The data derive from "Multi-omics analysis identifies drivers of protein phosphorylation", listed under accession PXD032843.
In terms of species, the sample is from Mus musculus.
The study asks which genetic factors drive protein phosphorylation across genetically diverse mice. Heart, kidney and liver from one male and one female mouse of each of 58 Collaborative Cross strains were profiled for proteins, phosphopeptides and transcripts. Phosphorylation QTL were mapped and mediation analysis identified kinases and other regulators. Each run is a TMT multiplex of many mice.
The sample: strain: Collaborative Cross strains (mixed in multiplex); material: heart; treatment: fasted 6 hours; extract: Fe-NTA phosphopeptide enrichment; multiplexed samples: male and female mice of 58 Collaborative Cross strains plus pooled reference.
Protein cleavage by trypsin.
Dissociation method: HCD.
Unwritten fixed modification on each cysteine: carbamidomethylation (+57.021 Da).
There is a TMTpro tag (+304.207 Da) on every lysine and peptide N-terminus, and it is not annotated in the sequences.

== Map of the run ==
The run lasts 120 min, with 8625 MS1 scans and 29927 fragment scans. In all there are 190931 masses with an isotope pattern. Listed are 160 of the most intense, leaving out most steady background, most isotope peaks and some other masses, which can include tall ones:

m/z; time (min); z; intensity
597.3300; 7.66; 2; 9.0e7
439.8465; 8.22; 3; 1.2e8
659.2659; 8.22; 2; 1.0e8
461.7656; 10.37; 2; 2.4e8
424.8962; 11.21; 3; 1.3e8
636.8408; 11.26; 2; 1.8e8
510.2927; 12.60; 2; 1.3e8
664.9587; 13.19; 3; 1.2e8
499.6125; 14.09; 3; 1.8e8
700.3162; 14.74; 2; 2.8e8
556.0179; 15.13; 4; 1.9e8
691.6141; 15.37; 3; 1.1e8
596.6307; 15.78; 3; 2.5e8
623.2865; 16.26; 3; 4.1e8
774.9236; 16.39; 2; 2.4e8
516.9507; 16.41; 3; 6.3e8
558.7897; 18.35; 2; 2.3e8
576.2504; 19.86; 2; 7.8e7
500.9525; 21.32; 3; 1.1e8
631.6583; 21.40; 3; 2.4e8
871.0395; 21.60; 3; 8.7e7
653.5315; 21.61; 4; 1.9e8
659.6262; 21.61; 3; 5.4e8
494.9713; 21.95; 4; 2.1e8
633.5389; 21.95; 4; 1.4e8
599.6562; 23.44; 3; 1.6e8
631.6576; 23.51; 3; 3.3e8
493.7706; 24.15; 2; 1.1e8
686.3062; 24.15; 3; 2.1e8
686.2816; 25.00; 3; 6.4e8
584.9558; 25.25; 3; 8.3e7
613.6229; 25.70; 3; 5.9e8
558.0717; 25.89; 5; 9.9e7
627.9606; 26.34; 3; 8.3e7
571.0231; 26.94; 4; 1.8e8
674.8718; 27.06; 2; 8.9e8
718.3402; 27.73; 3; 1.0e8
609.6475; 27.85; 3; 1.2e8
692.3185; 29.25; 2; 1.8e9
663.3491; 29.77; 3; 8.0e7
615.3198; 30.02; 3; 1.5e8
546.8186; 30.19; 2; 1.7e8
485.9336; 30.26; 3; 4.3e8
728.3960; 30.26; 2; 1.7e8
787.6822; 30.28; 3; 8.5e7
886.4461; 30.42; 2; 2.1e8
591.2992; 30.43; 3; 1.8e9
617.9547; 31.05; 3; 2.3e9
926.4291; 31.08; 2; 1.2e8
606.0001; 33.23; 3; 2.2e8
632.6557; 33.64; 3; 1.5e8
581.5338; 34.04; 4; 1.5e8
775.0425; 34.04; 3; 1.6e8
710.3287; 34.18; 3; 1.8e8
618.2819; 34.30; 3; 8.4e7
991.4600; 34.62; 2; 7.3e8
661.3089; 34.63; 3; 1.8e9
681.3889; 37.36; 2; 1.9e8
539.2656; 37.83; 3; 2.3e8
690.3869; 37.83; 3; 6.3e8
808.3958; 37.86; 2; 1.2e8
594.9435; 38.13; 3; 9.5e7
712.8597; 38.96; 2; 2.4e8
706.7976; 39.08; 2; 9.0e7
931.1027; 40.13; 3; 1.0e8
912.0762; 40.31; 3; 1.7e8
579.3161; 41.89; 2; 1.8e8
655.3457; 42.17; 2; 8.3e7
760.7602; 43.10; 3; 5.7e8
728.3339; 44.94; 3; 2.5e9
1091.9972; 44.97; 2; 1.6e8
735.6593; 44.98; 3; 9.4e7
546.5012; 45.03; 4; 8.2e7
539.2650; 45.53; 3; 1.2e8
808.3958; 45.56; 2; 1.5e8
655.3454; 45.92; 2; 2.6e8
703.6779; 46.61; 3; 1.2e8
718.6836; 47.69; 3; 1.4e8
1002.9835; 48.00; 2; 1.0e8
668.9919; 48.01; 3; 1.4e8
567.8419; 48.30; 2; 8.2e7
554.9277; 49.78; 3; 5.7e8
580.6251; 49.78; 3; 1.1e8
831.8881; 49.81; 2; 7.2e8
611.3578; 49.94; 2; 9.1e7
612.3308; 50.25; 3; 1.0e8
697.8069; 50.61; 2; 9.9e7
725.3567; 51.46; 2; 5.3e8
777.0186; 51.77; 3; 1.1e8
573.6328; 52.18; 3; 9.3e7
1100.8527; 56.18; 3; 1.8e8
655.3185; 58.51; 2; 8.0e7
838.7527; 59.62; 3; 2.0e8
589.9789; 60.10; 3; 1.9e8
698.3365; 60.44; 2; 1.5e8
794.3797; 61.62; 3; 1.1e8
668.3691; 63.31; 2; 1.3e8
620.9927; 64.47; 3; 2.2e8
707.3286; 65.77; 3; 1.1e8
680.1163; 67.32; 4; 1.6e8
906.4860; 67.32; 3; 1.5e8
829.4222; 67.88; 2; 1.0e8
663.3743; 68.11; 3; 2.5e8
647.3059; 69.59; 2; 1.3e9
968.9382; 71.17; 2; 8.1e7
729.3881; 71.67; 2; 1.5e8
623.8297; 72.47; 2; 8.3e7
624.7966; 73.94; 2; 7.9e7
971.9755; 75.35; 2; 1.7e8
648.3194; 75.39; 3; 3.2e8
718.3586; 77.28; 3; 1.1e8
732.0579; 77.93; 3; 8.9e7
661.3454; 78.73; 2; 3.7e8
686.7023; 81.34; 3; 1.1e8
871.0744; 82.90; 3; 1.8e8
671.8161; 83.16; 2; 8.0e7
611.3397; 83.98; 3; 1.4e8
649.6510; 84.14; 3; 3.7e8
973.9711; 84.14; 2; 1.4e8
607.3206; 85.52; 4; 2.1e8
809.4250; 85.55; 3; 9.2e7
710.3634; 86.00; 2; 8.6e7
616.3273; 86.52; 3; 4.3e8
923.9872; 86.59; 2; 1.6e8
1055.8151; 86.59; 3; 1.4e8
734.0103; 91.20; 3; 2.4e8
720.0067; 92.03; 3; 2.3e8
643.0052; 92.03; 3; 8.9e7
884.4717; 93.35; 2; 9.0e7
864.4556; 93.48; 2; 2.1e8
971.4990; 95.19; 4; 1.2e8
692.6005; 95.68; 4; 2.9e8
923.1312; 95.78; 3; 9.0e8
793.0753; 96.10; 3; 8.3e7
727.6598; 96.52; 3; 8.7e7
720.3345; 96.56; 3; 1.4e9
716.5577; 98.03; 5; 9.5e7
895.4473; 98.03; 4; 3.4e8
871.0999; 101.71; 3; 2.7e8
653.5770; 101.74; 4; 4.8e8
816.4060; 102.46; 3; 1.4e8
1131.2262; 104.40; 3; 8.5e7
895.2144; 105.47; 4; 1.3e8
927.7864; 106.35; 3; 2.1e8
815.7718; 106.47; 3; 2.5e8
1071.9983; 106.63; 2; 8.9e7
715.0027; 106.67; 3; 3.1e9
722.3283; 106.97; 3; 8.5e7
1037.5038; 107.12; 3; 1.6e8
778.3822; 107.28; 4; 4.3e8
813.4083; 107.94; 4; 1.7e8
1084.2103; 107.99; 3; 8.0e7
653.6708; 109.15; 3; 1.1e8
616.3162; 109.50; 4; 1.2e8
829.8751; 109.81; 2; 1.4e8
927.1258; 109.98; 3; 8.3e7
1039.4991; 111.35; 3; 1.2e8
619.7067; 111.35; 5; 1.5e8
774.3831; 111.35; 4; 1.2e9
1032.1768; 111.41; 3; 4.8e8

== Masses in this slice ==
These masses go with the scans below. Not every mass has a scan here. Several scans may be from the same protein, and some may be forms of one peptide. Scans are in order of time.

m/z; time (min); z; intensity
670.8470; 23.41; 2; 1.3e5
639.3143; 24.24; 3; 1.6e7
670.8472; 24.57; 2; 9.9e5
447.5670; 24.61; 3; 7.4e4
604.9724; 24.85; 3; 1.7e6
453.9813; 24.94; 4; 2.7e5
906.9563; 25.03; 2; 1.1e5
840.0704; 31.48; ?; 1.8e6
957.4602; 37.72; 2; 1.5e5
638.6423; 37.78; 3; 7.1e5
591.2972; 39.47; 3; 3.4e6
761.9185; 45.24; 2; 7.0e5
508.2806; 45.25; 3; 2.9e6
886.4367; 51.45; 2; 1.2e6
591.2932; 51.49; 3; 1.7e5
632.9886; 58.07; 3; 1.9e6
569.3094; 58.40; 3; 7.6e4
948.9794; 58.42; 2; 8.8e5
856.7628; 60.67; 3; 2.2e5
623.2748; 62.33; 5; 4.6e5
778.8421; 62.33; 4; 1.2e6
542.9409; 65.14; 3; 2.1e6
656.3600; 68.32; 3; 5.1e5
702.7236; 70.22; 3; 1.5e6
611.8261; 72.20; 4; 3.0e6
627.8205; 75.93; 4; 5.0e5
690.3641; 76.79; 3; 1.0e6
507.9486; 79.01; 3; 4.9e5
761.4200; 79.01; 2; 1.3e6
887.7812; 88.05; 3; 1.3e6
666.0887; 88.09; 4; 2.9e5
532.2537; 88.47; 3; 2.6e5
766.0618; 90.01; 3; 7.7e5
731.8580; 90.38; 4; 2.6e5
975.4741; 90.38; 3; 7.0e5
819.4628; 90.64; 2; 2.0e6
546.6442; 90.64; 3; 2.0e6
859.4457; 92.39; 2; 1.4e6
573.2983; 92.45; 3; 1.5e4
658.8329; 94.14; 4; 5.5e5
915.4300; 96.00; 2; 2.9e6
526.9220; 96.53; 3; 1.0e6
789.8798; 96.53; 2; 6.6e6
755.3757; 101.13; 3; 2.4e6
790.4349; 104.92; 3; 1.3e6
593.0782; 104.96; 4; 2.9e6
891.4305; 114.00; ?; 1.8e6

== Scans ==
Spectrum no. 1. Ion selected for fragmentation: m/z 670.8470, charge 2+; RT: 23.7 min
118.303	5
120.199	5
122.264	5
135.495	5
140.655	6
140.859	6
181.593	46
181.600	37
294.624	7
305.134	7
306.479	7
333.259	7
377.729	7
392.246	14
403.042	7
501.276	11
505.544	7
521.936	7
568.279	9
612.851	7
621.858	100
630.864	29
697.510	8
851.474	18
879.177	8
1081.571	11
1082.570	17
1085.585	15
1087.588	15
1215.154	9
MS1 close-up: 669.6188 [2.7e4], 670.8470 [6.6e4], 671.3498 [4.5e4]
Rank 1: SPS(ph)LAPTQR
Match confidence: 0.85
Also possible: SPSLAPT(ph)QR (prob. 0.05)
Same sequence; the site is what is uncertain.
Protein: Tensin-2 (Tns2, Q8CGB6)
Identified fragments for the leading candidate: 392.246: b1+, 501.276: y4+, 621.858: p-H3PO4++, 851.474: y8-H3PO4+

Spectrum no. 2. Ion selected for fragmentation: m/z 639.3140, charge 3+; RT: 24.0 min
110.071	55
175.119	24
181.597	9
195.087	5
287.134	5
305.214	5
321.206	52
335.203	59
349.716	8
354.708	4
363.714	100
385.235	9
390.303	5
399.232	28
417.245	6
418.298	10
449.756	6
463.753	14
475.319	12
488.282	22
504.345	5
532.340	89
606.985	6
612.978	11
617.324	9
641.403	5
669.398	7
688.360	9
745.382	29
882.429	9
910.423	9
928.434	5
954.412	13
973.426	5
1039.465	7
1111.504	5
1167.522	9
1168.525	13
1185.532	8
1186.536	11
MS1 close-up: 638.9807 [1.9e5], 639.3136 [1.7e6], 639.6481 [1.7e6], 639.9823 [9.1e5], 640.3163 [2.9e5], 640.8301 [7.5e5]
Rank 1: IGGHGAEY(ph)GAEALER with an M+2 precursor
Match confidence: 0.90
Also possible: none in contention
Protein: Hemoglobin subunit alpha (Hba, P01942) (or a close relative)
Identified fragments: 110.071: Imm-H, 175.119: y1+, 195.087: int(GH), 287.134: y2-NH3+, 305.214: tag ion, 335.203: b4++, 354.708: b5-H2O++, 363.714: b5++, 390.303: a1+, 399.232: b6++, 417.245: y3+, 418.298: b1+, 463.753: b7++, 475.319: b2+, 488.282: y4+, 504.345: a3+, 532.340: b3+, 617.324: y5+, 641.403: a4+, 669.398: b4+, 688.360: y6+, 745.382: y7+

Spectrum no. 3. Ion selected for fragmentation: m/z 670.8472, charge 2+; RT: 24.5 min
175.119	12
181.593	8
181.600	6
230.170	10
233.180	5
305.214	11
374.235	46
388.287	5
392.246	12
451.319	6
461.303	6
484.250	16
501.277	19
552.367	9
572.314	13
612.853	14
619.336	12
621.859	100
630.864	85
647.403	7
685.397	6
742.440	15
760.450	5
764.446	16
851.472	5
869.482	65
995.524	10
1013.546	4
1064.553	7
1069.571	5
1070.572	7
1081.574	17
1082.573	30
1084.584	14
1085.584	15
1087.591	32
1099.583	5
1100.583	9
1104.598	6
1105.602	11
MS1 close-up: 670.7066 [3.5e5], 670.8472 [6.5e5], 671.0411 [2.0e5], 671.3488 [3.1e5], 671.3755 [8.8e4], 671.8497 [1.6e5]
Rank 1: S(ph)PSLAPTQR
Match confidence: 0.98
Also possible: none in contention
Protein: Tensin-2 (Tns2, Q8CGB6)
Identified fragments: 175.119: y1+, 305.214: tag ion, 484.250: y4-NH3+, 501.277: y4+, 572.314: y5+, 621.859: p-H3PO4++, 685.397: y6+, 742.440: b5-H3PO4+, 851.472: y8-H2O+, 869.482: y8+

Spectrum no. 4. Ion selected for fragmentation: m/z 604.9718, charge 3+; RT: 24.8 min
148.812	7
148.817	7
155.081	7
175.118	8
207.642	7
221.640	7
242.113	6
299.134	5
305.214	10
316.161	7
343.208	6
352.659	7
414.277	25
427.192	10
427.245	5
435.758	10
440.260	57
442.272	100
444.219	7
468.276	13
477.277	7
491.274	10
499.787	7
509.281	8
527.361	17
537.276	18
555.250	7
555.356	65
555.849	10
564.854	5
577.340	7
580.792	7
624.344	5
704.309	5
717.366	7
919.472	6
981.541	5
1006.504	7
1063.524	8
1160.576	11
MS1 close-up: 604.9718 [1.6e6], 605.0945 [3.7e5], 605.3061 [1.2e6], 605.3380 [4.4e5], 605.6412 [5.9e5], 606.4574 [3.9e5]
Rank 1: HLPGSGQQPS(ph)PPAR
Match confidence: 0.99
Also possible: none in contention
Protein: Tensin-2 (Tns2, Q8CGB6)
Identified fragments: 155.081: int(PG), 175.118: y1+, 221.640: b1++, 242.113: int(PGS), 299.134: int(PGSG), 305.214: tag ion, 343.208: y3+, 352.659: y6++, 414.277: a1+, 427.192: int(PGSGQ), 427.245: b6++, 440.260: y4+, 442.272: b1+, 491.274: b7++, 509.281: y5-H3PO4+, 527.361: a2+, 555.250: int(PGSGQQ), 555.356: b2+, 580.792: y12-H3PO4++, 704.309: y6+, 919.472: y9-H3PO4+, 981.541: b7+, 1006.504: y10-H3PO4+, 1063.524: y11-H3PO4+, 1160.576: y12-H3PO4+

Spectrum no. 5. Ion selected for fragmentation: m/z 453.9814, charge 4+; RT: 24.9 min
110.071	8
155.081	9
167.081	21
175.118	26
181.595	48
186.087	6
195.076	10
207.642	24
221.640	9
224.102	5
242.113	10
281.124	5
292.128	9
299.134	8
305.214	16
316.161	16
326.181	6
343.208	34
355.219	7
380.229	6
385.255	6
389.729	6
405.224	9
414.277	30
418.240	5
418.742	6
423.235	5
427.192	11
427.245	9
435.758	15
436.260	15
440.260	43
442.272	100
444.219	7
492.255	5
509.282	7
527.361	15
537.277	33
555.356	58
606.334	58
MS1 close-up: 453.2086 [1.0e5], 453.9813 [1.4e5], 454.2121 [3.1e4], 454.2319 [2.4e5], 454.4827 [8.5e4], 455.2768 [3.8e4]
Same neutral mass as scan 4, at another charge and at about the same time. Recurring here: scan 4's b1+, b1++, b2+, b6++, y1+, y3+ and y4+.
Rank 1: HLPGSGQQPS(ph)PPAR
Match confidence: 0.99
Also possible: none in contention
Protein: Tensin-2 (Tns2, Q8CGB6)
Identified fragments: 110.071: Imm-H, 155.081: int(PG), 175.118: y1+, 186.087: int(GQ), 221.640: b1++, 224.102: int(PGS-H2O), 242.113: int(PGS), 299.134: int(PGSG), 305.214: tag ion, 326.181: y3-NH3+, 343.208: y3+, 355.219: b4++, 389.729: b5-H2O++, 414.277: a1+, 418.240: b6-H2O++, 418.742: b6-H2O++ iso1, 423.235: y4-NH3+, 427.192: int(PGSGQ), 427.245: b6++, 440.260: y4+, 442.272: b1+, 509.282: y5-H3PO4+, 527.361: a2+, 555.356: b2+, 606.334: y6-H3PO4+

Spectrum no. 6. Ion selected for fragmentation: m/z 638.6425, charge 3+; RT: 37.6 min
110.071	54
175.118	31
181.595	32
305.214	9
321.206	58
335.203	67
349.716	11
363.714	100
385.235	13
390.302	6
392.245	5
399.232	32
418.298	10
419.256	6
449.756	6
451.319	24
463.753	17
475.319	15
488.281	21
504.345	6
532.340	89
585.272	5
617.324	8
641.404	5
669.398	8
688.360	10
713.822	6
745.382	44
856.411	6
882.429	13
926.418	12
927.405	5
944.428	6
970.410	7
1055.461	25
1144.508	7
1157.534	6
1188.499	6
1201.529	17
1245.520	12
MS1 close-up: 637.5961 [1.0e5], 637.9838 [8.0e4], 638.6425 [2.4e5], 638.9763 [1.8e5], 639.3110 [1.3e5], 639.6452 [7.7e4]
Rank 1: IGGHGAEY(ph)GAEALER
Match confidence: 0.99
Also possible: none in contention
Protein: Hemoglobin subunit alpha (Hba, P01942) (or a close relative)
Identified fragments: 110.071: Imm-H, 175.118: y1+, 305.214: tag ion, 335.203: b4++, 363.714: b5++, 390.302: a1+, 399.232: b6++, 418.298: b1+, 463.753: b7++, 475.319: b2+, 488.281: y4+, 504.345: a3+, 532.340: b3+, 585.272: b8++, 617.324: y5+, 641.404: a4+, 669.398: b4+, 688.360: y6+, 713.822: b11++, 745.382: y7+, 970.410: y8-H2O+, 1188.499: y10+, 1245.520: y11+

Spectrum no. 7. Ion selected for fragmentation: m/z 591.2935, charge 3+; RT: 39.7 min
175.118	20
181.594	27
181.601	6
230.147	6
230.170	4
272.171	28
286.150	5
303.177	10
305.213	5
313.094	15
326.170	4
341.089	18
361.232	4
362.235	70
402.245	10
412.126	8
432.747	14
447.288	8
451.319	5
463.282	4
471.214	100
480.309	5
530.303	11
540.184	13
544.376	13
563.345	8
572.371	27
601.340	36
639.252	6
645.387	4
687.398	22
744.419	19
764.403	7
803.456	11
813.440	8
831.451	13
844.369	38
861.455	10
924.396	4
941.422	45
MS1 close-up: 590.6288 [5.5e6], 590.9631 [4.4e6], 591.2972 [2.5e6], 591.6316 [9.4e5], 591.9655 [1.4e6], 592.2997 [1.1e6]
Rank 1: GPLDGSPY(ph)AQVQR
Match confidence: 0.98
Also possible: none in contention
Protein: Tensin-2 (Tns2, Q8CGB6)
Identified fragments: 175.118: y1+, 286.150: y2-NH3+, 303.177: y2+, 305.213: tag ion, 313.094: int(PY(ph)-CO), 326.170: int(PLD), 341.089: int(PY(ph)), 362.235: b1+, 402.245: y3+, 412.126: int(PY(ph)A), 471.214: y7++, 530.303: y4+, 540.184: int(PY(ph)AQ), 544.376: a3+, 572.371: b3+, 601.340: y5+, 639.252: int(PY(ph)AQV), 687.398: b4+, 744.419: b5+, 803.456: a6+, 813.440: b6-H2O+, 831.451: b6+, 844.369: y6+, 924.396: y7-NH3+, 941.422: y7+

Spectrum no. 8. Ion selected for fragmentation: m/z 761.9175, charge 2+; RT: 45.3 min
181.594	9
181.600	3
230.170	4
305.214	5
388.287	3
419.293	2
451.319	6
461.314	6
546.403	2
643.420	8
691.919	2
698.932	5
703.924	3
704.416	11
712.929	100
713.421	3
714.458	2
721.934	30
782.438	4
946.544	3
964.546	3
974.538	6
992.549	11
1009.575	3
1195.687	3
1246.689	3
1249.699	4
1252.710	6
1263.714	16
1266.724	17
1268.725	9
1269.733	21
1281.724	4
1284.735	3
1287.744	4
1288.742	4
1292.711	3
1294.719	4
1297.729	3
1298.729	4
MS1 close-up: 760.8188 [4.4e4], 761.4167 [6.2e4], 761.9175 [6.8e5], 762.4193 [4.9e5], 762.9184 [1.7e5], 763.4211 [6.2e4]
Rank 1: RLS(ph)AMEK
Match confidence: 0.99
Also possible: none in contention
Protein: Myelin protein P0 (Mpz, P27573)
Identified fragments: 305.214: tag ion, 451.319: y1+, 461.314: b1+, 546.403: a2+, 643.420: b3-H3PO4+, 712.929: p-H3PO4++, 714.458: b4-H3PO4+, 782.438: y4+, 964.546: y6-H3PO4+, 974.538: b6-H3PO4+

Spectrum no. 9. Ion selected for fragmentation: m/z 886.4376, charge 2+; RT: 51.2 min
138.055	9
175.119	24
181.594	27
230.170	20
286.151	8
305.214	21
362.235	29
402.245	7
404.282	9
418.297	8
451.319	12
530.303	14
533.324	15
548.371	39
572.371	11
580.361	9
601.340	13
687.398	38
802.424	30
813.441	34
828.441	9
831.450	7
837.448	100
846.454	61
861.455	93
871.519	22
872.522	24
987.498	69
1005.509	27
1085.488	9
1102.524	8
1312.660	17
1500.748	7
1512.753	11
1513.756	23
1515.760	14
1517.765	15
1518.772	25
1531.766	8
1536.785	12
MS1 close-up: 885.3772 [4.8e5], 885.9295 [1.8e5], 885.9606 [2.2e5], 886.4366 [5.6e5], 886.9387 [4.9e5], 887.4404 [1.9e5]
The same neutral mass as scan 7, at another charge, but 11 min later. A modification may sit on another residue here, which would move the fragments between the two sites. Shared peaks include that scan's b1+, b3+, b4+, y1+, y3+, y4+ and y5+.
Rank 1: GPLDGS(ph)PYAQVQR
Match confidence: 0.99
Also possible: none in contention
Protein: Tensin-2 (Tns2, Q8CGB6)
Identified fragments: 175.119: y1+, 286.151: y2-NH3+, 305.214: tag ion, 362.235: b1+, 402.245: y3+, 530.303: y4+, 572.371: b3+, 601.340: y5+, 687.398: b4+, 813.441: b6-H3PO4+, 837.448: p-H3PO4++, 861.455: y7+, 987.498: y9-H3PO4+, 1102.524: y10-H3PO4+, 1312.660: y12-H3PO4+

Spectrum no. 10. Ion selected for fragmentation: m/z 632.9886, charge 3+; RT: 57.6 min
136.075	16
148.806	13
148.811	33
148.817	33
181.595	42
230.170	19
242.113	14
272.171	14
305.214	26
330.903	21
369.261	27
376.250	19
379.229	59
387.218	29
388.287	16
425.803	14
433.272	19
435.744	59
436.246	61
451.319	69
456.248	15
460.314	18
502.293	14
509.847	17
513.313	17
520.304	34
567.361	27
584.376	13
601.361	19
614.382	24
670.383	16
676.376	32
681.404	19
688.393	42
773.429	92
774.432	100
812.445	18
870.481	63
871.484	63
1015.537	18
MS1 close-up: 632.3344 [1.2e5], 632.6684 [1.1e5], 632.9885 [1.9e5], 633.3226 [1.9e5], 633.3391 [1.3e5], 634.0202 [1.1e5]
Rank 1: AGSVS(ph)PGSPPYLQPR
Match confidence: 0.90
Also possible: AGSVSPGS(ph)PPYLQPR (prob. 0.05)
Same sequence; the site is what is uncertain.
Protein: Tensin-2 (Tns2, Q8CGB6)
Identified fragments for the leading candidate: 136.075: Imm-Y, 242.113: int(PGS), 272.171: y2+, 305.214: tag ion, 376.250: b1+, 387.218: y6++, 433.272: b2+, 435.744: y7++, 436.246: y7++ iso1, 502.293: b3-H2O+, 513.313: y4+, 520.304: b3+, 601.361: b4-H2O+, 676.376: y5+, 688.393: b5-H3PO4+, 773.429: y6+, 870.481: y7+, 871.484: y7+ iso1

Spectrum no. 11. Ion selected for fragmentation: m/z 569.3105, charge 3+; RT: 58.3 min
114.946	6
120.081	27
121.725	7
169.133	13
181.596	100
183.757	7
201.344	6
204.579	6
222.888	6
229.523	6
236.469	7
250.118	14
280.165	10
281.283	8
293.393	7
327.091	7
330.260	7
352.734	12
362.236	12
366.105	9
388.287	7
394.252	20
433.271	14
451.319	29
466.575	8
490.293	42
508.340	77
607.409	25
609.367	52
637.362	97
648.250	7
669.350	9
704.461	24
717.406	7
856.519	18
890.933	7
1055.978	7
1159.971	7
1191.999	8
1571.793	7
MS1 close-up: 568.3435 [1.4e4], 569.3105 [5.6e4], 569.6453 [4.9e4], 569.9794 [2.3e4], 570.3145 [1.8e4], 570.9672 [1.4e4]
Rank 1: GAGFPST(ph)PVGK
Match confidence: 0.90
Also possible: GAGFPS(ph)TPVGK (prob. 0.05)
Same sequence; the site is what is uncertain.
Protein: Protein LSM14 homolog B (Lsm14b, Q8CGC4)
Identified fragments for the leading candidate: 120.081: Imm-F, 352.734: y4++, 362.236: b1+, 366.105: int(PST(ph)), 394.252: y5-H3PO4++, 433.271: b2+, 451.319: y1+, 490.293: b3+, 508.340: y2+, 607.409: y3+, 609.367: a4+, 637.362: b4+, 704.461: y4+

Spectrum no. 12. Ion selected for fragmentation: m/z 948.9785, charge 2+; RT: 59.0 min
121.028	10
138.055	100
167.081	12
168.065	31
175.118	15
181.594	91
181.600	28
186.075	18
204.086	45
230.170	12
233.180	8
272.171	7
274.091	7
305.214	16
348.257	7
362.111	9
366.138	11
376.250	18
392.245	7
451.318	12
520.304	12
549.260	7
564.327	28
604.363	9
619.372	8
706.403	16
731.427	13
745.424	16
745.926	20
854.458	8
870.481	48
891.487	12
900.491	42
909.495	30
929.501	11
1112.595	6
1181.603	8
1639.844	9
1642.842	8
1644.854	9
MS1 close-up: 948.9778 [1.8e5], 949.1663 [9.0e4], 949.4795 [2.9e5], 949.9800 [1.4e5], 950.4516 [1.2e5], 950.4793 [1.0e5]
The same neutral mass as scan 10, at another charge. A modification may sit on another residue here, which would move the fragments between the two sites. The peaks in common include scan 10's b1+, b3+, y2+ and y7+.
Rank 1: AGSVSPGS(ph)PPYLQPR
Match confidence: 0.98
Also possible: none in contention
Protein: Tensin-2 (Tns2, Q8CGB6)
Identified fragments: 175.118: y1+, 272.171: y2+, 305.214: tag ion, 348.257: a1+, 376.250: b1+, 520.304: b3+, 619.372: b4+, 706.403: b5+, 870.481: y7+, 929.501: b8-H3PO4+

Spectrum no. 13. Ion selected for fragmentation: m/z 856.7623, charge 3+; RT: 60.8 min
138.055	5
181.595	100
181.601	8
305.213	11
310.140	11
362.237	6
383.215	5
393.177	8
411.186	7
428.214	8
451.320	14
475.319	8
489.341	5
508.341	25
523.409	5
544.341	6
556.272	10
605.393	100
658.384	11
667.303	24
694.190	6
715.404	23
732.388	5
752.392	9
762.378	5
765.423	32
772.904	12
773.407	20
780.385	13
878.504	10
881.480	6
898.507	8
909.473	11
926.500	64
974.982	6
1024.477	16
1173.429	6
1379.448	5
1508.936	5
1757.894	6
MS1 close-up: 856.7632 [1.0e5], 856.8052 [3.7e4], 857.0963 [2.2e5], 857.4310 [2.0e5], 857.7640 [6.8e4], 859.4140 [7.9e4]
Rank 1: GIS(ph)NGPNPPDTQQLCPGK
Match confidence: 0.99
Also possible: none in contention
Protein: Tensin-3 (Tns3, Q5SSZ5)
Identified fragments: 305.213: tag ion, 310.140: int(PPD), 362.237: b1+, 383.215: y4++, 411.186: int(PPDT), 451.320: y1+, 475.319: b2+, 508.341: y2+, 544.341: b3-H3PO4+, 605.393: y3+, 658.384: b4-H3PO4+, 667.303: int(PPDTQQ), 715.404: b5-H3PO4+, 765.423: y4+, 772.904: y11++, 773.407: y11++ iso1, 878.504: y5+, 926.500: b7-H3PO4+, 1024.477: b7+

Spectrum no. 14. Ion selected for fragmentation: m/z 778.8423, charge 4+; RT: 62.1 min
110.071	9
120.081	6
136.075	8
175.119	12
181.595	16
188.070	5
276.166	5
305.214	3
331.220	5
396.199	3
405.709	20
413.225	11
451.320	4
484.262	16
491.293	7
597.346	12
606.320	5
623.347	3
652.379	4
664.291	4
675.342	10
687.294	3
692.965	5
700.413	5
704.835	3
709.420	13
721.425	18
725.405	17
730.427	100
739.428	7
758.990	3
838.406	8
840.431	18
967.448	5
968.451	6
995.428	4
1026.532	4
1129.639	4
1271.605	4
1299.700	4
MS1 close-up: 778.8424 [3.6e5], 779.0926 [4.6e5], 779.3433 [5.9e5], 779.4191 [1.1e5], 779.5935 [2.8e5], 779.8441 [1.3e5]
Rank 1: WDS(ph)YENFNQHHEDSVDGALAHTR
Match confidence: 0.98
Also possible: none in contention
Protein: Tensin-2 (Tns2, Q8CGB6)
Identified fragments: 110.071: Imm-H, 120.081: Imm-F, 136.075: Imm-Y, 175.119: y1+, 276.166: y2+, 305.214: tag ion, 396.199: y3-NH3+, 413.225: y3+, 484.262: y4+, 491.293: b1+, 597.346: y5+, 606.320: b2+, 675.342: b3-H3PO4+, 725.405: y7+, 838.406: b4-H3PO4+, 840.431: y8+, 967.448: y17++, 1026.532: y10+

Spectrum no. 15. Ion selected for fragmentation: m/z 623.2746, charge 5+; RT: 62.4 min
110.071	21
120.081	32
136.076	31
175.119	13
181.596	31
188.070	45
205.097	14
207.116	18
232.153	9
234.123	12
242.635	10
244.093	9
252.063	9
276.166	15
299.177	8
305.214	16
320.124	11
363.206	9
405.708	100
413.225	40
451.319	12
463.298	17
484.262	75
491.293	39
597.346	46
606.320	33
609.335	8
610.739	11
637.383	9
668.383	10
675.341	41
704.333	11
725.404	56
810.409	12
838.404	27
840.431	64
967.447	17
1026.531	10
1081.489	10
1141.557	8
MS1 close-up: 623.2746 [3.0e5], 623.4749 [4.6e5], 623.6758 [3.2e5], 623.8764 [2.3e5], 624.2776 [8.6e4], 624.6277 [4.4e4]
Same neutral mass as scan 14, in a different charge state and at about the same time. The peaks in common include that scan's y2+, y3+, y4+, y5+, y7+, y8+, y10+ and y17++.
Rank 1: WDS(ph)YENFNQHHEDSVDGALAHTR
Match confidence: 0.99
Also possible: none in contention
Protein: Tensin-2 (Tns2, Q8CGB6)
Identified fragments: 110.071: Imm-H, 120.081: Imm-F, 136.076: Imm-Y, 175.119: y1+, 207.116: y3++, 234.123: y4-NH3++, 242.635: y4++, 244.093: int(EN), 276.166: y2+, 299.177: y5++, 305.214: tag ion, 363.206: y7++, 413.225: y3+, 463.298: a1+, 484.262: y4+, 491.293: b1+, 597.346: y5+, 606.320: b2+, 668.383: y6+, 675.341: b3-H3PO4+, 704.333: y13++, 725.404: y7+, 838.404: b4-H3PO4+, 840.431: y8+, 967.447: y17++, 1026.531: y10+, 1081.489: b6-H3PO4+, 1141.557: y11+

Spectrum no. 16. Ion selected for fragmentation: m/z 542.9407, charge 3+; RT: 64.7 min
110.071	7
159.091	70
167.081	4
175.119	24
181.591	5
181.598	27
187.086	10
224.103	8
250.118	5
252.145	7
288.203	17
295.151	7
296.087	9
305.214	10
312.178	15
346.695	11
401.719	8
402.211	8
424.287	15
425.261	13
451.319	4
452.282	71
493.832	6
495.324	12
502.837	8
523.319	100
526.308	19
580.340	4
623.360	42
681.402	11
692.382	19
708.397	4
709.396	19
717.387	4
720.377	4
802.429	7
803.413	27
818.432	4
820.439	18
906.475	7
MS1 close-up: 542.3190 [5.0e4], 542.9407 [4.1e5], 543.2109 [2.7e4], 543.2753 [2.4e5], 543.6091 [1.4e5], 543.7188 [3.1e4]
Rank 1: FAWQS(ph)PTIHR
Match confidence: 0.99
Also possible: none in contention
Protein: Sorbin and SH3 domain containing 1 (Sorbs1, A0A668KLG2)
Identified fragments: 110.071: Imm-H, 159.091: Imm-W, 175.119: y1+, 295.151: y2-NH3+, 305.214: tag ion, 312.178: y2+, 346.695: y6-H3PO4++, 424.287: a1+, 425.261: y3+, 452.282: b1+, 495.324: a2+, 523.319: b2+, 526.308: y4+, 623.360: y5+, 681.402: a3+, 692.382: y6-H3PO4+, 709.396: b3+, 906.475: b5-H3PO4+

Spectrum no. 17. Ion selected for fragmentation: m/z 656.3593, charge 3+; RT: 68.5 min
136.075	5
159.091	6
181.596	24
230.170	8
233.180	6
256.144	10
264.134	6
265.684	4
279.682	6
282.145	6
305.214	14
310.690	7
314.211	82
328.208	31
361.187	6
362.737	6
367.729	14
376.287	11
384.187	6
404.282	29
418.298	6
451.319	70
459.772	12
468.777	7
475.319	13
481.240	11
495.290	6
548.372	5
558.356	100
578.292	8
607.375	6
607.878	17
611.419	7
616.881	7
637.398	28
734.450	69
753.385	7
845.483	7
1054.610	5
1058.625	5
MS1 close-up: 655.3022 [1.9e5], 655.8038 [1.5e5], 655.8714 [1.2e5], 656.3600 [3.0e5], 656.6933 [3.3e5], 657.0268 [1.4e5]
Rank 1: VAT(ph)PPPSAQPWK
Match confidence: 0.99
Also possible: none in contention
Protein: Tensin-2 (Tns2, Q8CGB6)
Identified fragments: 159.091: Imm-W, 264.134: int(PPS-H2O), 282.145: int(PPS), 305.214: tag ion, 310.690: y2-NH3++, 367.729: y3++, 376.287: a1+, 384.187: int(PSAQ), 404.282: b1+, 451.319: y1+, 475.319: b2+, 481.240: int(PPSAQ), 558.356: b3-H3PO4+, 578.292: int(PPPSAQ), 637.398: y2+, 734.450: y3+, 753.385: b4+, 845.483: y4-NH3+

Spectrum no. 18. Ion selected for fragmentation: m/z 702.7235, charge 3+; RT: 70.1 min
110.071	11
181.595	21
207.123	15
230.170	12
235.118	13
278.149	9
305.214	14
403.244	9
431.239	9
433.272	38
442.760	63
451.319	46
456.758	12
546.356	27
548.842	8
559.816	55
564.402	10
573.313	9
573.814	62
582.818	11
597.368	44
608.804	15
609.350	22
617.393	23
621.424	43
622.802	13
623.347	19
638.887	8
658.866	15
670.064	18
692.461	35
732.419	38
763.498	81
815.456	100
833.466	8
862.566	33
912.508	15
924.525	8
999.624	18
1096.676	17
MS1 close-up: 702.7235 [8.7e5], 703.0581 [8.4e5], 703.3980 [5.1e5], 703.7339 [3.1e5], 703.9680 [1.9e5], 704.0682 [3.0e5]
Rank 1: QIADT(ph)PPHVAAGLK
Match confidence: 0.99
Also possible: none in contention
Protein: Splicing factor 45 (Rbm17, Q8JZX4)
Identified fragments: 110.071: Imm-H, 207.123: int(PH-CO), 235.118: int(PH), 305.214: tag ion, 431.239: int(PPHV), 433.272: b1+, 451.319: y1+, 546.356: b2+, 548.842: y8++, 564.402: y2+, 573.313: int(PPHVAA), 573.814: b8-H3PO4++, 597.368: y9++, 617.393: b3+, 621.424: y3+, 622.802: b8++, 623.347: b9-H3PO4++, 638.887: y10-H3PO4++, 658.866: b10-H3PO4++, 670.064: p-H3PO4+++, 692.461: y4+, 732.419: b4+, 763.498: y5+, 815.456: b5-H3PO4+, 862.566: y6+, 912.508: b6-H3PO4+, 999.624: y7+, 1096.676: y8+

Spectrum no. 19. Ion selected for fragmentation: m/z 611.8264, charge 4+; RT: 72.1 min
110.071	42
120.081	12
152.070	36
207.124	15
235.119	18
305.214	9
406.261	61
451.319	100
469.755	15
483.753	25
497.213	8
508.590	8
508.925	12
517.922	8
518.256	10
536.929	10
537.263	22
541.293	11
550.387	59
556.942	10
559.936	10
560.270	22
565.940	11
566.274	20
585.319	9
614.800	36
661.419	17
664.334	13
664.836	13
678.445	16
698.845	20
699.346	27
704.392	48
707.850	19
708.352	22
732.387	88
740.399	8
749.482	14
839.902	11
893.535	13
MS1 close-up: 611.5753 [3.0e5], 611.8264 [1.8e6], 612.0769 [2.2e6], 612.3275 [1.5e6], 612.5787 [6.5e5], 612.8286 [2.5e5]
Rank 1: unidentified

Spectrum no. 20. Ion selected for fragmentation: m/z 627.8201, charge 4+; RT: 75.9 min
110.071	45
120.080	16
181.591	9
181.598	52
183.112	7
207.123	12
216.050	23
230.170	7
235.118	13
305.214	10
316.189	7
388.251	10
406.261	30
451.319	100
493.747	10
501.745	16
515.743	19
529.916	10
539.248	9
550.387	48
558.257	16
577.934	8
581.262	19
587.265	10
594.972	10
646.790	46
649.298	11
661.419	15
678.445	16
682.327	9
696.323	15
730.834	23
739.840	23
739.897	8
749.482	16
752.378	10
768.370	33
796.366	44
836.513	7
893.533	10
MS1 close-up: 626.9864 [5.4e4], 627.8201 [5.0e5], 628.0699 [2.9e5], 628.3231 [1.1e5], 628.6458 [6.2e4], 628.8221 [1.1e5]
Rank 1: TY(ph)FPHFDVSHGSAQVK
Match confidence: 0.99
Also possible: none in contention
Protein: Hemoglobin subunit alpha (Hba, P01942) (or a close relative)
Identified fragments: 110.071: Imm-H, 120.080: Imm-F, 207.123: int(PH-CO), 235.118: int(PH), 305.214: tag ion, 406.261: b1+, 451.319: y1+, 515.743: b5++, 539.248: b10+++, 550.387: y2+, 558.257: b11+++, 587.265: b12+++, 646.790: b7++, 649.298: b2+, 661.419: y3-NH3+, 678.445: y3+, 696.323: b8++, 730.834: b9-H2O++, 739.840: b9++, 739.897: y11++, 749.482: y4+, 768.370: a3+, 796.366: b3+, 836.513: y5+, 893.533: y6+

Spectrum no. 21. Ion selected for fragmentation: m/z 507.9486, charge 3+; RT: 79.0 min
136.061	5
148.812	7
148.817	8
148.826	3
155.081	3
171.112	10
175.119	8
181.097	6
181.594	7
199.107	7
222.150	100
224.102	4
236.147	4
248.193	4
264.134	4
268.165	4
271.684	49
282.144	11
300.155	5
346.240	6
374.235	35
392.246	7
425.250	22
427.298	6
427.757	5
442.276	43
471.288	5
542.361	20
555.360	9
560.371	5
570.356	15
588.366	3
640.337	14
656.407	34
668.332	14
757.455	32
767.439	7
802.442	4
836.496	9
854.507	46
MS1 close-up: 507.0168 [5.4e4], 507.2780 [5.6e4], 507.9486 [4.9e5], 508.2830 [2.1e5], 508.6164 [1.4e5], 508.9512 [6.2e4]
Rank 1: S(ph)PVPTTLPGLR
Match confidence: 0.99
Also possible: none in contention
Protein: Tensin-2 (Tns2, Q8CGB6)
Identified fragments: 155.081: int(PG), 171.112: int(GL), 175.119: y1+, 181.097: int(PT-H2O), 199.107: int(PT), 268.165: int(LPG), 282.144: int(PTT-H2O), 300.155: int(PTT), 425.250: y4-NH3+, 427.757: y8++, 442.276: y4+, 471.288: b2-H3PO4+, 555.360: y5+, 570.356: b3-H3PO4+, 640.337: a3+, 656.407: y6+, 668.332: b3+, 757.455: y7+, 836.496: y8-H2O+, 854.507: y8+

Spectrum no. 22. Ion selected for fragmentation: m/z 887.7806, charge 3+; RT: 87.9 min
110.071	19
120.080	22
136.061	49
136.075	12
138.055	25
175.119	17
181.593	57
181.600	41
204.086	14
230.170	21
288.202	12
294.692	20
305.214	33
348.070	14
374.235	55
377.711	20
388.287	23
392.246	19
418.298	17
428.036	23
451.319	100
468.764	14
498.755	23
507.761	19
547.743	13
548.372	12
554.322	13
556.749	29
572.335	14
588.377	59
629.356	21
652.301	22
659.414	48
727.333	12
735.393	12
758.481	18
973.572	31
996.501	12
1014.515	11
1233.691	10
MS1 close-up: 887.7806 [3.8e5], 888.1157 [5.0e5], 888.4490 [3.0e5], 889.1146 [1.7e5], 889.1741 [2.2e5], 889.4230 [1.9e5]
Rank 1: S(ph)PTGPSNSFLANMGGTVAHK
Match confidence: 0.85
Also possible: SPT(ph)GPSNSFLANMGGTVAHK (prob. 0.05)
Same sequence; the site is what is uncertain.
Protein: Splicing factor 45 (Rbm17, Q8JZX4)
Identified fragments for the leading candidate: 110.071: Imm-H, 120.080: Imm-F, 294.692: y2++, 305.214: tag ion, 451.319: y1+, 572.335: b3-H3PO4+, 588.377: y2+, 629.356: b4-H3PO4+, 652.301: b3-H2O+, 659.414: y3+, 727.333: b4+, 758.481: y4+, 973.572: y7+, 1014.515: b8-H3PO4+

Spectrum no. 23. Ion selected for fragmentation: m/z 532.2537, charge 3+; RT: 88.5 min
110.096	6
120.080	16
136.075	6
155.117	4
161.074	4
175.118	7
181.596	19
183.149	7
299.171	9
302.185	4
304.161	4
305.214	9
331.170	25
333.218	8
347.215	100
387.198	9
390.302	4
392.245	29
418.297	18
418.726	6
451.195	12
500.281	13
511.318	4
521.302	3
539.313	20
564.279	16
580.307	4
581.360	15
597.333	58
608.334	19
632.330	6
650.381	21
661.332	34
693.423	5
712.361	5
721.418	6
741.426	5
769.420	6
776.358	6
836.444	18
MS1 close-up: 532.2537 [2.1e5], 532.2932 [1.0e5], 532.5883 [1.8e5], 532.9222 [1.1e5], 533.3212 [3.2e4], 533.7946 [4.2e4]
Rank 1: SFS(ph)LDPLM(ox)ER
Match confidence: 0.99
Also possible: none in contention
Protein: Tensin-2 (Tns2, Q8CGB6)
Identified fragments: 120.080: Imm-F, 175.118: y1+, 299.171: y5-CH4SO++, 304.161: y2+, 305.214: tag ion, 331.170: y5++, 387.198: y3-CH4SO+, 392.245: b1+, 451.195: y3+, 500.281: y4-CH4SO+, 511.318: a2+, 521.302: b2-H2O+, 539.313: b2+, 564.279: y4+, 597.333: y5-CH4SO+, 608.334: b3-H3PO4+, 661.332: y5+, 712.361: y6-CH4SO+, 721.418: b4-H3PO4+, 776.358: y6+, 836.444: b5-H3PO4+

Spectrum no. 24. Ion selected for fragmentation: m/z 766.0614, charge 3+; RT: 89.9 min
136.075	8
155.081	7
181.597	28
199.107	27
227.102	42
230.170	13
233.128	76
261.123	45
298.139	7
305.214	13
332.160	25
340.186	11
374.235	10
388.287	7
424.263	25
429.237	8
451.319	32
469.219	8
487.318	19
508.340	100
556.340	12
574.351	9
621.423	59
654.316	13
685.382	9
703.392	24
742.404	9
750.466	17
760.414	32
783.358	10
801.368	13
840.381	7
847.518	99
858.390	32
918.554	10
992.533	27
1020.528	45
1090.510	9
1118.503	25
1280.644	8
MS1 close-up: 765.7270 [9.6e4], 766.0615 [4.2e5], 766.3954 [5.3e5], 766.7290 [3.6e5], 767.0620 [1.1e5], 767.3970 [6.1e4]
Rank 1: S(ph)LSEGPYPYAPELGK
Match confidence: 0.99
Also possible: none in contention
Protein: Tensin-2 (Tns2, Q8CGB6)
Identified fragments: 136.075: Imm-Y, 155.081: int(GP), 199.107: int(PE-CO), 227.102: int(PE), 233.128: int(PY-CO), 261.123: int(PY), 298.139: int(APE), 305.214: tag ion, 332.160: int(PYA), 340.186: int(PEL), 424.263: y5++, 451.319: y1+, 487.318: b2-H3PO4+, 508.340: y2+, 574.351: b3-H3PO4+, 621.423: y3+, 654.316: b3-H2O+, 703.392: b4-H3PO4+, 750.466: y4+, 760.414: b5-H3PO4+, 783.358: b4-H2O+, 801.368: b4+, 840.381: b5-H2O+, 847.518: y5+, 858.390: b5+, 918.554: y6+, 1020.528: b7-H3PO4+, 1090.510: a7+, 1118.503: b7+, 1280.644: b9-H3PO4+

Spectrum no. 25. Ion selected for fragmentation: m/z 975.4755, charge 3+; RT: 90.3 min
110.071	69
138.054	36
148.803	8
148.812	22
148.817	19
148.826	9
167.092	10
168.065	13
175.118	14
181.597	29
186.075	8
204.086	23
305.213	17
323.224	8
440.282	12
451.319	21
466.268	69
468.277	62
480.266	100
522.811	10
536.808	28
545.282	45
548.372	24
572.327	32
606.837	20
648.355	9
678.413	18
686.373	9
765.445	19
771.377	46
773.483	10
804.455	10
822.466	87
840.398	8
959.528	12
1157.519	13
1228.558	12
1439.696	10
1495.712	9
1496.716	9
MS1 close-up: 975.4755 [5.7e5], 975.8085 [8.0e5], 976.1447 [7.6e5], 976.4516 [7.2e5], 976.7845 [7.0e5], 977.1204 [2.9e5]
Rank 1: YPLSGHLASTGPLASTES(ph)PEPSWR
Match confidence: 0.95
Also possible: none in contention
Protein: Tensin-2 (Tns2, Q8CGB6)
Identified fragments: 110.071: Imm-H, 175.118: y1+, 305.213: tag ion, 440.282: a1+, 468.277: b1+, 480.266: b6++, 536.808: b7++, 545.282: y4+, 572.327: b8++, 606.837: b9-H2O++, 678.413: b3+, 765.445: b4+, 771.377: y6+, 804.455: b5-H2O+, 822.466: b5+, 840.398: y7-H3PO4+, 959.528: b6+, 1157.519: y10-H3PO4+, 1228.558: y11-H3PO4+, 1495.712: y14-H3PO4+, 1496.716: y14-H3PO4+ iso1

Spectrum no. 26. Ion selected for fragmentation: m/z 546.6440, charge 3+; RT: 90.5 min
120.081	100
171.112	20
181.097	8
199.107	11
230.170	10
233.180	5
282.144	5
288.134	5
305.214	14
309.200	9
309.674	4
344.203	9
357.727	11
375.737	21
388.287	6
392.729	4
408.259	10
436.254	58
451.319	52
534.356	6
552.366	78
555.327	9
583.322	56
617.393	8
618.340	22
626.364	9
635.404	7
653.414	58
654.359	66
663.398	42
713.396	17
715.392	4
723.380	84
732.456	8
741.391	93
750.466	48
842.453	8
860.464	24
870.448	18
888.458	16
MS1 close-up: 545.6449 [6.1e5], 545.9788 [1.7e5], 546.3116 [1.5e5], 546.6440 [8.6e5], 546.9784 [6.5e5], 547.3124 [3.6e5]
Rank 1: MFASFPTTK
Match confidence: 0.99
Also possible: none in contention
Protein: Hemoglobin subunit alpha (Hba, P01942) (or a close relative)
Identified fragments: 120.081: Imm-F, 171.112: int(PT-CO), 181.097: int(PT-H2O), 199.107: int(PT), 305.214: tag ion, 375.737: y4++, 408.259: a1+, 436.254: b1+, 451.319: y1+, 534.356: y2-H2O+, 552.366: y2+, 555.327: a2+, 583.322: b2+, 626.364: a3+, 635.404: y3-H2O+, 653.414: y3+, 654.359: b3+, 713.396: a4+, 723.380: b4-H2O+, 732.456: y4-H2O+, 741.391: b4+, 750.466: y4+, 860.464: a5+, 870.448: b5-H2O+, 888.458: b5+

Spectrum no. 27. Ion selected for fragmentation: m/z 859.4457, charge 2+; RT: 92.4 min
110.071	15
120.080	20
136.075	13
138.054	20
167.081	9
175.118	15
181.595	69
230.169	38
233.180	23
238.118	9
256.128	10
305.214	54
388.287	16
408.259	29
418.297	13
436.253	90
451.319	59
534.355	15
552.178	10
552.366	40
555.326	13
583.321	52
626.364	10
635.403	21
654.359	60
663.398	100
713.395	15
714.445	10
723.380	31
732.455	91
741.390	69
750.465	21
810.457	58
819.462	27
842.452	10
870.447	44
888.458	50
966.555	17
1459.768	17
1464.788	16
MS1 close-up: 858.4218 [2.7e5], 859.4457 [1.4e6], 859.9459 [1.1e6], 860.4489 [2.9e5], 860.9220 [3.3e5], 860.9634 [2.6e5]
Relative to scan 26, this peptide measures about 79.97 Da heavier. Shared peaks include scan 26's b1+, b2+, b3+, b4+, b5+, y1+ and y2+.
Rank 1: MFASFPT(ph)TK
Match confidence: 0.90
Also possible: MFASFPTT(ph)K (prob. 0.05)
Same sequence; the site is what is uncertain.
Protein: Hemoglobin subunit alpha (Hba, P01942) (or a close relative)
Identified fragments for the leading candidate: 120.080: Imm-F, 305.214: tag ion, 408.259: a1+, 436.253: b1+, 451.319: y1+, 534.355: y2-H2O+, 552.366: y2+, 555.326: a2+, 583.321: b2+, 626.364: a3+, 635.403: y3-H3PO4+, 654.359: b3+, 713.395: a4+, 723.380: b4-H2O+, 732.455: y4-H3PO4+, 741.390: b4+, 810.457: p-H3PO4++, 870.447: b5-H2O+, 888.458: b5+, 966.555: y6-H3PO4+

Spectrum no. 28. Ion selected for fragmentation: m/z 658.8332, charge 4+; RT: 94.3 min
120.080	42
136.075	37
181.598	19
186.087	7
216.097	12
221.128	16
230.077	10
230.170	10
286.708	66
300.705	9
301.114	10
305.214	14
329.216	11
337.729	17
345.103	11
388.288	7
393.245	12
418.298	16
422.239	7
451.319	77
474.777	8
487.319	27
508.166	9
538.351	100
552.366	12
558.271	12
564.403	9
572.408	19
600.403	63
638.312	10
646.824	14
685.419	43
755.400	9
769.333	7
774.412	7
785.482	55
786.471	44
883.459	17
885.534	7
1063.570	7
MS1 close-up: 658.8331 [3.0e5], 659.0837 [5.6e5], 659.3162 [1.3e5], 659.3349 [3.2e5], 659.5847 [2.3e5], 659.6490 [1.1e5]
Rank 1: LS(ph)IGQYDNDAASQVTFSK
Match confidence: 0.99
Also possible: none in contention
Protein: Tensin-3 (Tns3, Q5SSZ5)
Identified fragments: 120.080: Imm-F, 136.075: Imm-Y, 186.087: int(GQ), 216.097: int(SQ), 230.077: int(DN), 301.114: int(NDA), 305.214: tag ion, 345.103: int(DND), 418.298: b1+, 451.319: y1+, 487.319: b2-H3PO4+, 508.166: int(YDND), 538.351: y2+, 600.403: b3-H3PO4+, 685.419: y3+, 755.400: b4+, 785.482: b5-H3PO4+, 786.471: y4+, 883.459: b5+, 885.534: y5+, 1063.570: b7-H3PO4+

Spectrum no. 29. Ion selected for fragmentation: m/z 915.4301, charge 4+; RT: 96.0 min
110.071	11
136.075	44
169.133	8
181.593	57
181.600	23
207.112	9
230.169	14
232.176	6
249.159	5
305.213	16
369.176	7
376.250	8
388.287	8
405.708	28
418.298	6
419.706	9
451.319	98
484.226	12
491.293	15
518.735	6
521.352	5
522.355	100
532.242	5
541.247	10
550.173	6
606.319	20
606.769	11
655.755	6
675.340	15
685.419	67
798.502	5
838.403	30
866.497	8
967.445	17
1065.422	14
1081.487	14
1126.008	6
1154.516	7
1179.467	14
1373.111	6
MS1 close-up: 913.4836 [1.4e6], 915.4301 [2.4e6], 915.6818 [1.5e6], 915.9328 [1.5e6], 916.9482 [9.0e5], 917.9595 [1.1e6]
Rank 1: WDS(ph)YENMSADGEVLHTQGPVDGSLYAK with an M+1 precursor
Match confidence: 0.90
Also possible: none in contention
Protein: Tensin-3 (Tns3, Q5SSZ5)
Identified fragments: 110.071: Imm-H, 136.075: Imm-Y, 305.213: tag ion, 369.176: int(GPVD), 451.319: y1+, 491.293: b1+, 522.355: y2+, 606.319: b2+, 675.340: b3-H3PO4+, 685.419: y3+, 798.502: y4+, 838.403: b4-H3PO4+, 967.445: b5-H3PO4+, 1065.422: b5+, 1081.487: b6-H3PO4+, 1179.467: b6+

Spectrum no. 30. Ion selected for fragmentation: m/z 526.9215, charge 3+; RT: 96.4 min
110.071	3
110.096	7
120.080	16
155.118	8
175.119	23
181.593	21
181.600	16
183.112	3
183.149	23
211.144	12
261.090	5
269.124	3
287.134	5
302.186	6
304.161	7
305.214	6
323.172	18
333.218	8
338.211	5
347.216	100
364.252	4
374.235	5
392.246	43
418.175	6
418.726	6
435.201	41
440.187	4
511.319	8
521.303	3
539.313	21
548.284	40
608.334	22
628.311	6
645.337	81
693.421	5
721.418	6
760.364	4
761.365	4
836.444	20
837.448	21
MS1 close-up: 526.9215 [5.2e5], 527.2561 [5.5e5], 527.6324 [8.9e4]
Compared with scan 23, the neutral mass is about 16.00 Da lighter. The peaks in common include scan 23's b1+, b2+, y1+ and y2+. Shifted by that mass, divided by the ion's charge: that scan's y3+ to 435.201, y4+ to 548.284, y5+ to 645.337, y5++ to 323.172, y6+ to 760.364.
Rank 1: SFS(ph)LDPLMER
Match confidence: 0.99
Also possible: none in contention
Protein: Tensin-2 (Tns2, Q8CGB6)
Identified fragments: 120.080: Imm-F, 175.119: y1+, 183.149: int(PL-CO), 211.144: int(PL), 261.090: int(ME), 287.134: y2-NH3+, 304.161: y2+, 305.214: tag ion, 323.172: y5++, 364.252: a1+, 392.246: b1+, 418.175: y3-NH3+, 435.201: y3+, 511.319: a2+, 521.303: b2-H2O+, 539.313: b2+, 548.284: y4+, 608.334: b3-H3PO4+, 628.311: y5-NH3+, 645.337: y5+, 721.418: b4-H3PO4+, 760.364: y6+, 836.444: b5-H3PO4+, 837.448: b5-H3PO4+ iso1

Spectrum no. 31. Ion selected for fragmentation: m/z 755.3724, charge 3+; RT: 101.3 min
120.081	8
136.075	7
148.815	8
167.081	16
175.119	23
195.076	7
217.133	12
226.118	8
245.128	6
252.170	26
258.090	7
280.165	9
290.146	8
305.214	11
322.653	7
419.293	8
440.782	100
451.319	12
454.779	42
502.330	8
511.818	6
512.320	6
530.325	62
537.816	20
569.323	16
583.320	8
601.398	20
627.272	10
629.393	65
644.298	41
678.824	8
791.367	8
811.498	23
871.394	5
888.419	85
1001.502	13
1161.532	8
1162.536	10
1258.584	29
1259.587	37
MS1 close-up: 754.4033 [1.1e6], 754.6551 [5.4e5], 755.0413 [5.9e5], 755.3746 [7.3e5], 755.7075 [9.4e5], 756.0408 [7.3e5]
Rank 1: PQVLS(ph)PPCLPFPQEDR
Match confidence: 0.99
Also possible: none in contention
Protein: Sorbin and SH3 domain containing 1 (Sorbs1, A0A668KLG2)
Identified fragments: 120.081: Imm-F, 175.119: y1+, 217.133: int(PF-CO), 226.118: int(PQ), 245.128: int(PF), 258.090: int(PC), 290.146: y2+, 305.214: tag ion, 322.653: y5++, 502.330: a2+, 530.325: b2+, 601.398: a3+, 627.272: y5-NH3+, 629.393: b3+, 644.298: y5+, 791.367: y6+, 811.498: b5-H3PO4+, 871.394: y7-NH3+, 888.419: y7+, 1001.502: y8+, 1161.532: y9+, 1162.536: y9+ iso1, 1258.584: y10+, 1259.587: y10+ iso1

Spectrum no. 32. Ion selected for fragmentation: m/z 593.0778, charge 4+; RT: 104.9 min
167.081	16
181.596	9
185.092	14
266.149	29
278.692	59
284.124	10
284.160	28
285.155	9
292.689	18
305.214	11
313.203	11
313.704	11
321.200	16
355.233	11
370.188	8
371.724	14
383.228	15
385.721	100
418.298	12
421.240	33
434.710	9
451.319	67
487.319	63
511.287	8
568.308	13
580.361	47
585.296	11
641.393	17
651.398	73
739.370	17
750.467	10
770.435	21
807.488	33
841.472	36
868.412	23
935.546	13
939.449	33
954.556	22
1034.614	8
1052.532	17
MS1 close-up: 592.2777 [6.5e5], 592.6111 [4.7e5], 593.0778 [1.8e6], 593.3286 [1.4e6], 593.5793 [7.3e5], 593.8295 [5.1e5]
Rank 1: LS(ph)PGEALPSVVQGVAEK
Match confidence: 0.99
Also possible: none in contention
Protein: Tensin-2 (Tns2, Q8CGB6)
Identified fragments: 167.081: int(PS-H2O), 185.092: int(PS), 266.149: int(PSV-H2O), 284.124: int(PGE), 284.160: int(PSV), 285.155: int(VQG), 305.214: tag ion, 383.228: int(PSVV), 418.298: b1+, 451.319: y1+, 487.319: b2-H3PO4+, 511.287: int(PSVVQ), 568.308: int(PSVVQG), 580.361: y2+, 585.296: b2+, 641.393: b4-H3PO4+, 651.398: y3+, 739.370: b4+, 750.467: y4+, 770.435: b5-H3PO4+, 807.488: y5+, 841.472: b6-H3PO4+, 868.412: b5+, 935.546: y6+, 939.449: b6+, 954.556: b7-H3PO4+, 1034.614: y7+, 1052.532: b7+

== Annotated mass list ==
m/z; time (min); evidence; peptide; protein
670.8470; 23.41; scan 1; SPS(ph)LAPTQR (site uncertain); Tns2
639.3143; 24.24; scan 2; IGGHGAEY(ph)GAEALER with an M+2 precursor; Hba (or a close relative)
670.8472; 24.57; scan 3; S(ph)PSLAPTQR; Tns2
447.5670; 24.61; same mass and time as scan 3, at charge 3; S(ph)PSLAPTQR; Tns2
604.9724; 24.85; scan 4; HLPGSGQQPS(ph)PPAR; Tns2
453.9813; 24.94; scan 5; HLPGSGQQPS(ph)PPAR; Tns2
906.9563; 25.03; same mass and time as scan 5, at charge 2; HLPGSGQQPS(ph)PPAR; Tns2
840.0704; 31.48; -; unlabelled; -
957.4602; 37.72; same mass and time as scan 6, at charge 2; IGGHGAEY(ph)GAEALER; Hba (or a close relative)
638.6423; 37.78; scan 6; IGGHGAEY(ph)GAEALER; Hba (or a close relative)
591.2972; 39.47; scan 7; GPLDGSPY(ph)AQVQR; Tns2
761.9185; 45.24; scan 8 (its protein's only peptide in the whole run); RLS(ph)AMEK; Mpz (rests on one peptide)
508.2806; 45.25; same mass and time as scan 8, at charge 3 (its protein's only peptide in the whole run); RLS(ph)AMEK; Mpz (rests on one peptide)
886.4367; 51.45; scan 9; GPLDGS(ph)PYAQVQR; Tns2
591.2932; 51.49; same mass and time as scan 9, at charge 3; GPLDGS(ph)PYAQVQR; Tns2
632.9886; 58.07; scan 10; AGSVS(ph)PGSPPYLQPR (site uncertain); Tns2
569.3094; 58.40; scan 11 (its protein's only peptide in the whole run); GAGFPST(ph)PVGK (site uncertain); Lsm14b (rests on one peptide)
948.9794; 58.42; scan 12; AGSVSPGS(ph)PPYLQPR; Tns2
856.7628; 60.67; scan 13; GIS(ph)NGPNPPDTQQLCPGK; Tns3
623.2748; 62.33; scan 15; WDS(ph)YENFNQHHEDSVDGALAHTR; Tns2
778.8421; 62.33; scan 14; WDS(ph)YENFNQHHEDSVDGALAHTR; Tns2
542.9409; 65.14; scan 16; FAWQS(ph)PTIHR; Sorbs1
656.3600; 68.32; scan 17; VAT(ph)PPPSAQPWK; Tns2
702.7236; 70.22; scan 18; QIADT(ph)PPHVAAGLK; Rbm17
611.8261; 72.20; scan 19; unlabelled; -
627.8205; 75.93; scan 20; TY(ph)FPHFDVSHGSAQVK; Hba (or a close relative)
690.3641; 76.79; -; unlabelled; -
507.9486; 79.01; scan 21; S(ph)PVPTTLPGLR; Tns2
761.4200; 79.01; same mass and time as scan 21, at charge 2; S(ph)PVPTTLPGLR; Tns2
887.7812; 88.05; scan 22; S(ph)PTGPSNSFLANMGGTVAHK (site uncertain); Rbm17
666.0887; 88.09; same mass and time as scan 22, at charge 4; S(ph)PTGPSNSFLANMGGTVAHK (site uncertain); Rbm17
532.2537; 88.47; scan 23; SFS(ph)LDPLM(ox)ER; Tns2
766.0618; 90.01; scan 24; S(ph)LSEGPYPYAPELGK; Tns2
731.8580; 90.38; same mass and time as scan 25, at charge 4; YPLSGHLASTGPLASTES(ph)PEPSWR; Tns2
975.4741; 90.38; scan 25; YPLSGHLASTGPLASTES(ph)PEPSWR; Tns2
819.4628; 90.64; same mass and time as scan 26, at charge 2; MFASFPTTK; Hba (or a close relative)
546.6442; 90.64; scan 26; MFASFPTTK; Hba (or a close relative)
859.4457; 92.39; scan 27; MFASFPT(ph)TK (site uncertain); Hba (or a close relative)
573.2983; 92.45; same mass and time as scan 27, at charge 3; MFASFPT(ph)TK (site uncertain); Hba (or a close relative)
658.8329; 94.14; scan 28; LS(ph)IGQYDNDAASQVTFSK; Tns3
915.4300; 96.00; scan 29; WDS(ph)YENMSADGEVLHTQGPVDGSLYAK with an M+1 precursor; Tns3
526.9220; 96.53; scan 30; SFS(ph)LDPLMER; Tns2
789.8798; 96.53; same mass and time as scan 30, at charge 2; SFS(ph)LDPLMER; Tns2
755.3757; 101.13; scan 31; PQVLS(ph)PPCLPFPQEDR; Sorbs1
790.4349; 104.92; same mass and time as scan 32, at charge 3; LS(ph)PGEALPSVVQGVAEK; Tns2
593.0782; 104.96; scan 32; LS(ph)PGEALPSVVQGVAEK; Tns2
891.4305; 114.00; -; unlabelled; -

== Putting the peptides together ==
- Scans 1, 3, 4, 5, 7, 9, 10, 12, 14, 15, 17, 21, 23, 24, 25, 30 and 32: 11 peptides of Tensin-2 (Tns2, Q8CGB6). These scans cover residues 118-127, 453-488, 646-660, 828-842, 857-880, 931-956, 1003-1013, 1078-1091 and 1171-1182 of its 1400 residues.
- Scans 2, 6, 20, 26 and 27: 3 peptides of Hemoglobin subunit alpha (Hba, P01942). These scans cover residues 18-57 of its 142 residues.
- Scans 13, 28 and 29: 3 peptides of Tensin-3 (Tns3, Q5SSZ5). These scans cover residues 330-356, 646-663 and 768-785 of its 1440 residues.
- Scans 16 and 31: 2 peptides of Sorbin and SH3 domain containing 1 (Sorbs1, A0A668KLG2). These scans cover residues 37-62 of its 352 residues.
- Scans 18 and 22: 2 peptides of Splicing factor 45 (Rbm17, Q8JZX4). These scans cover residues 67-80 and 222-241 of its 405 residues.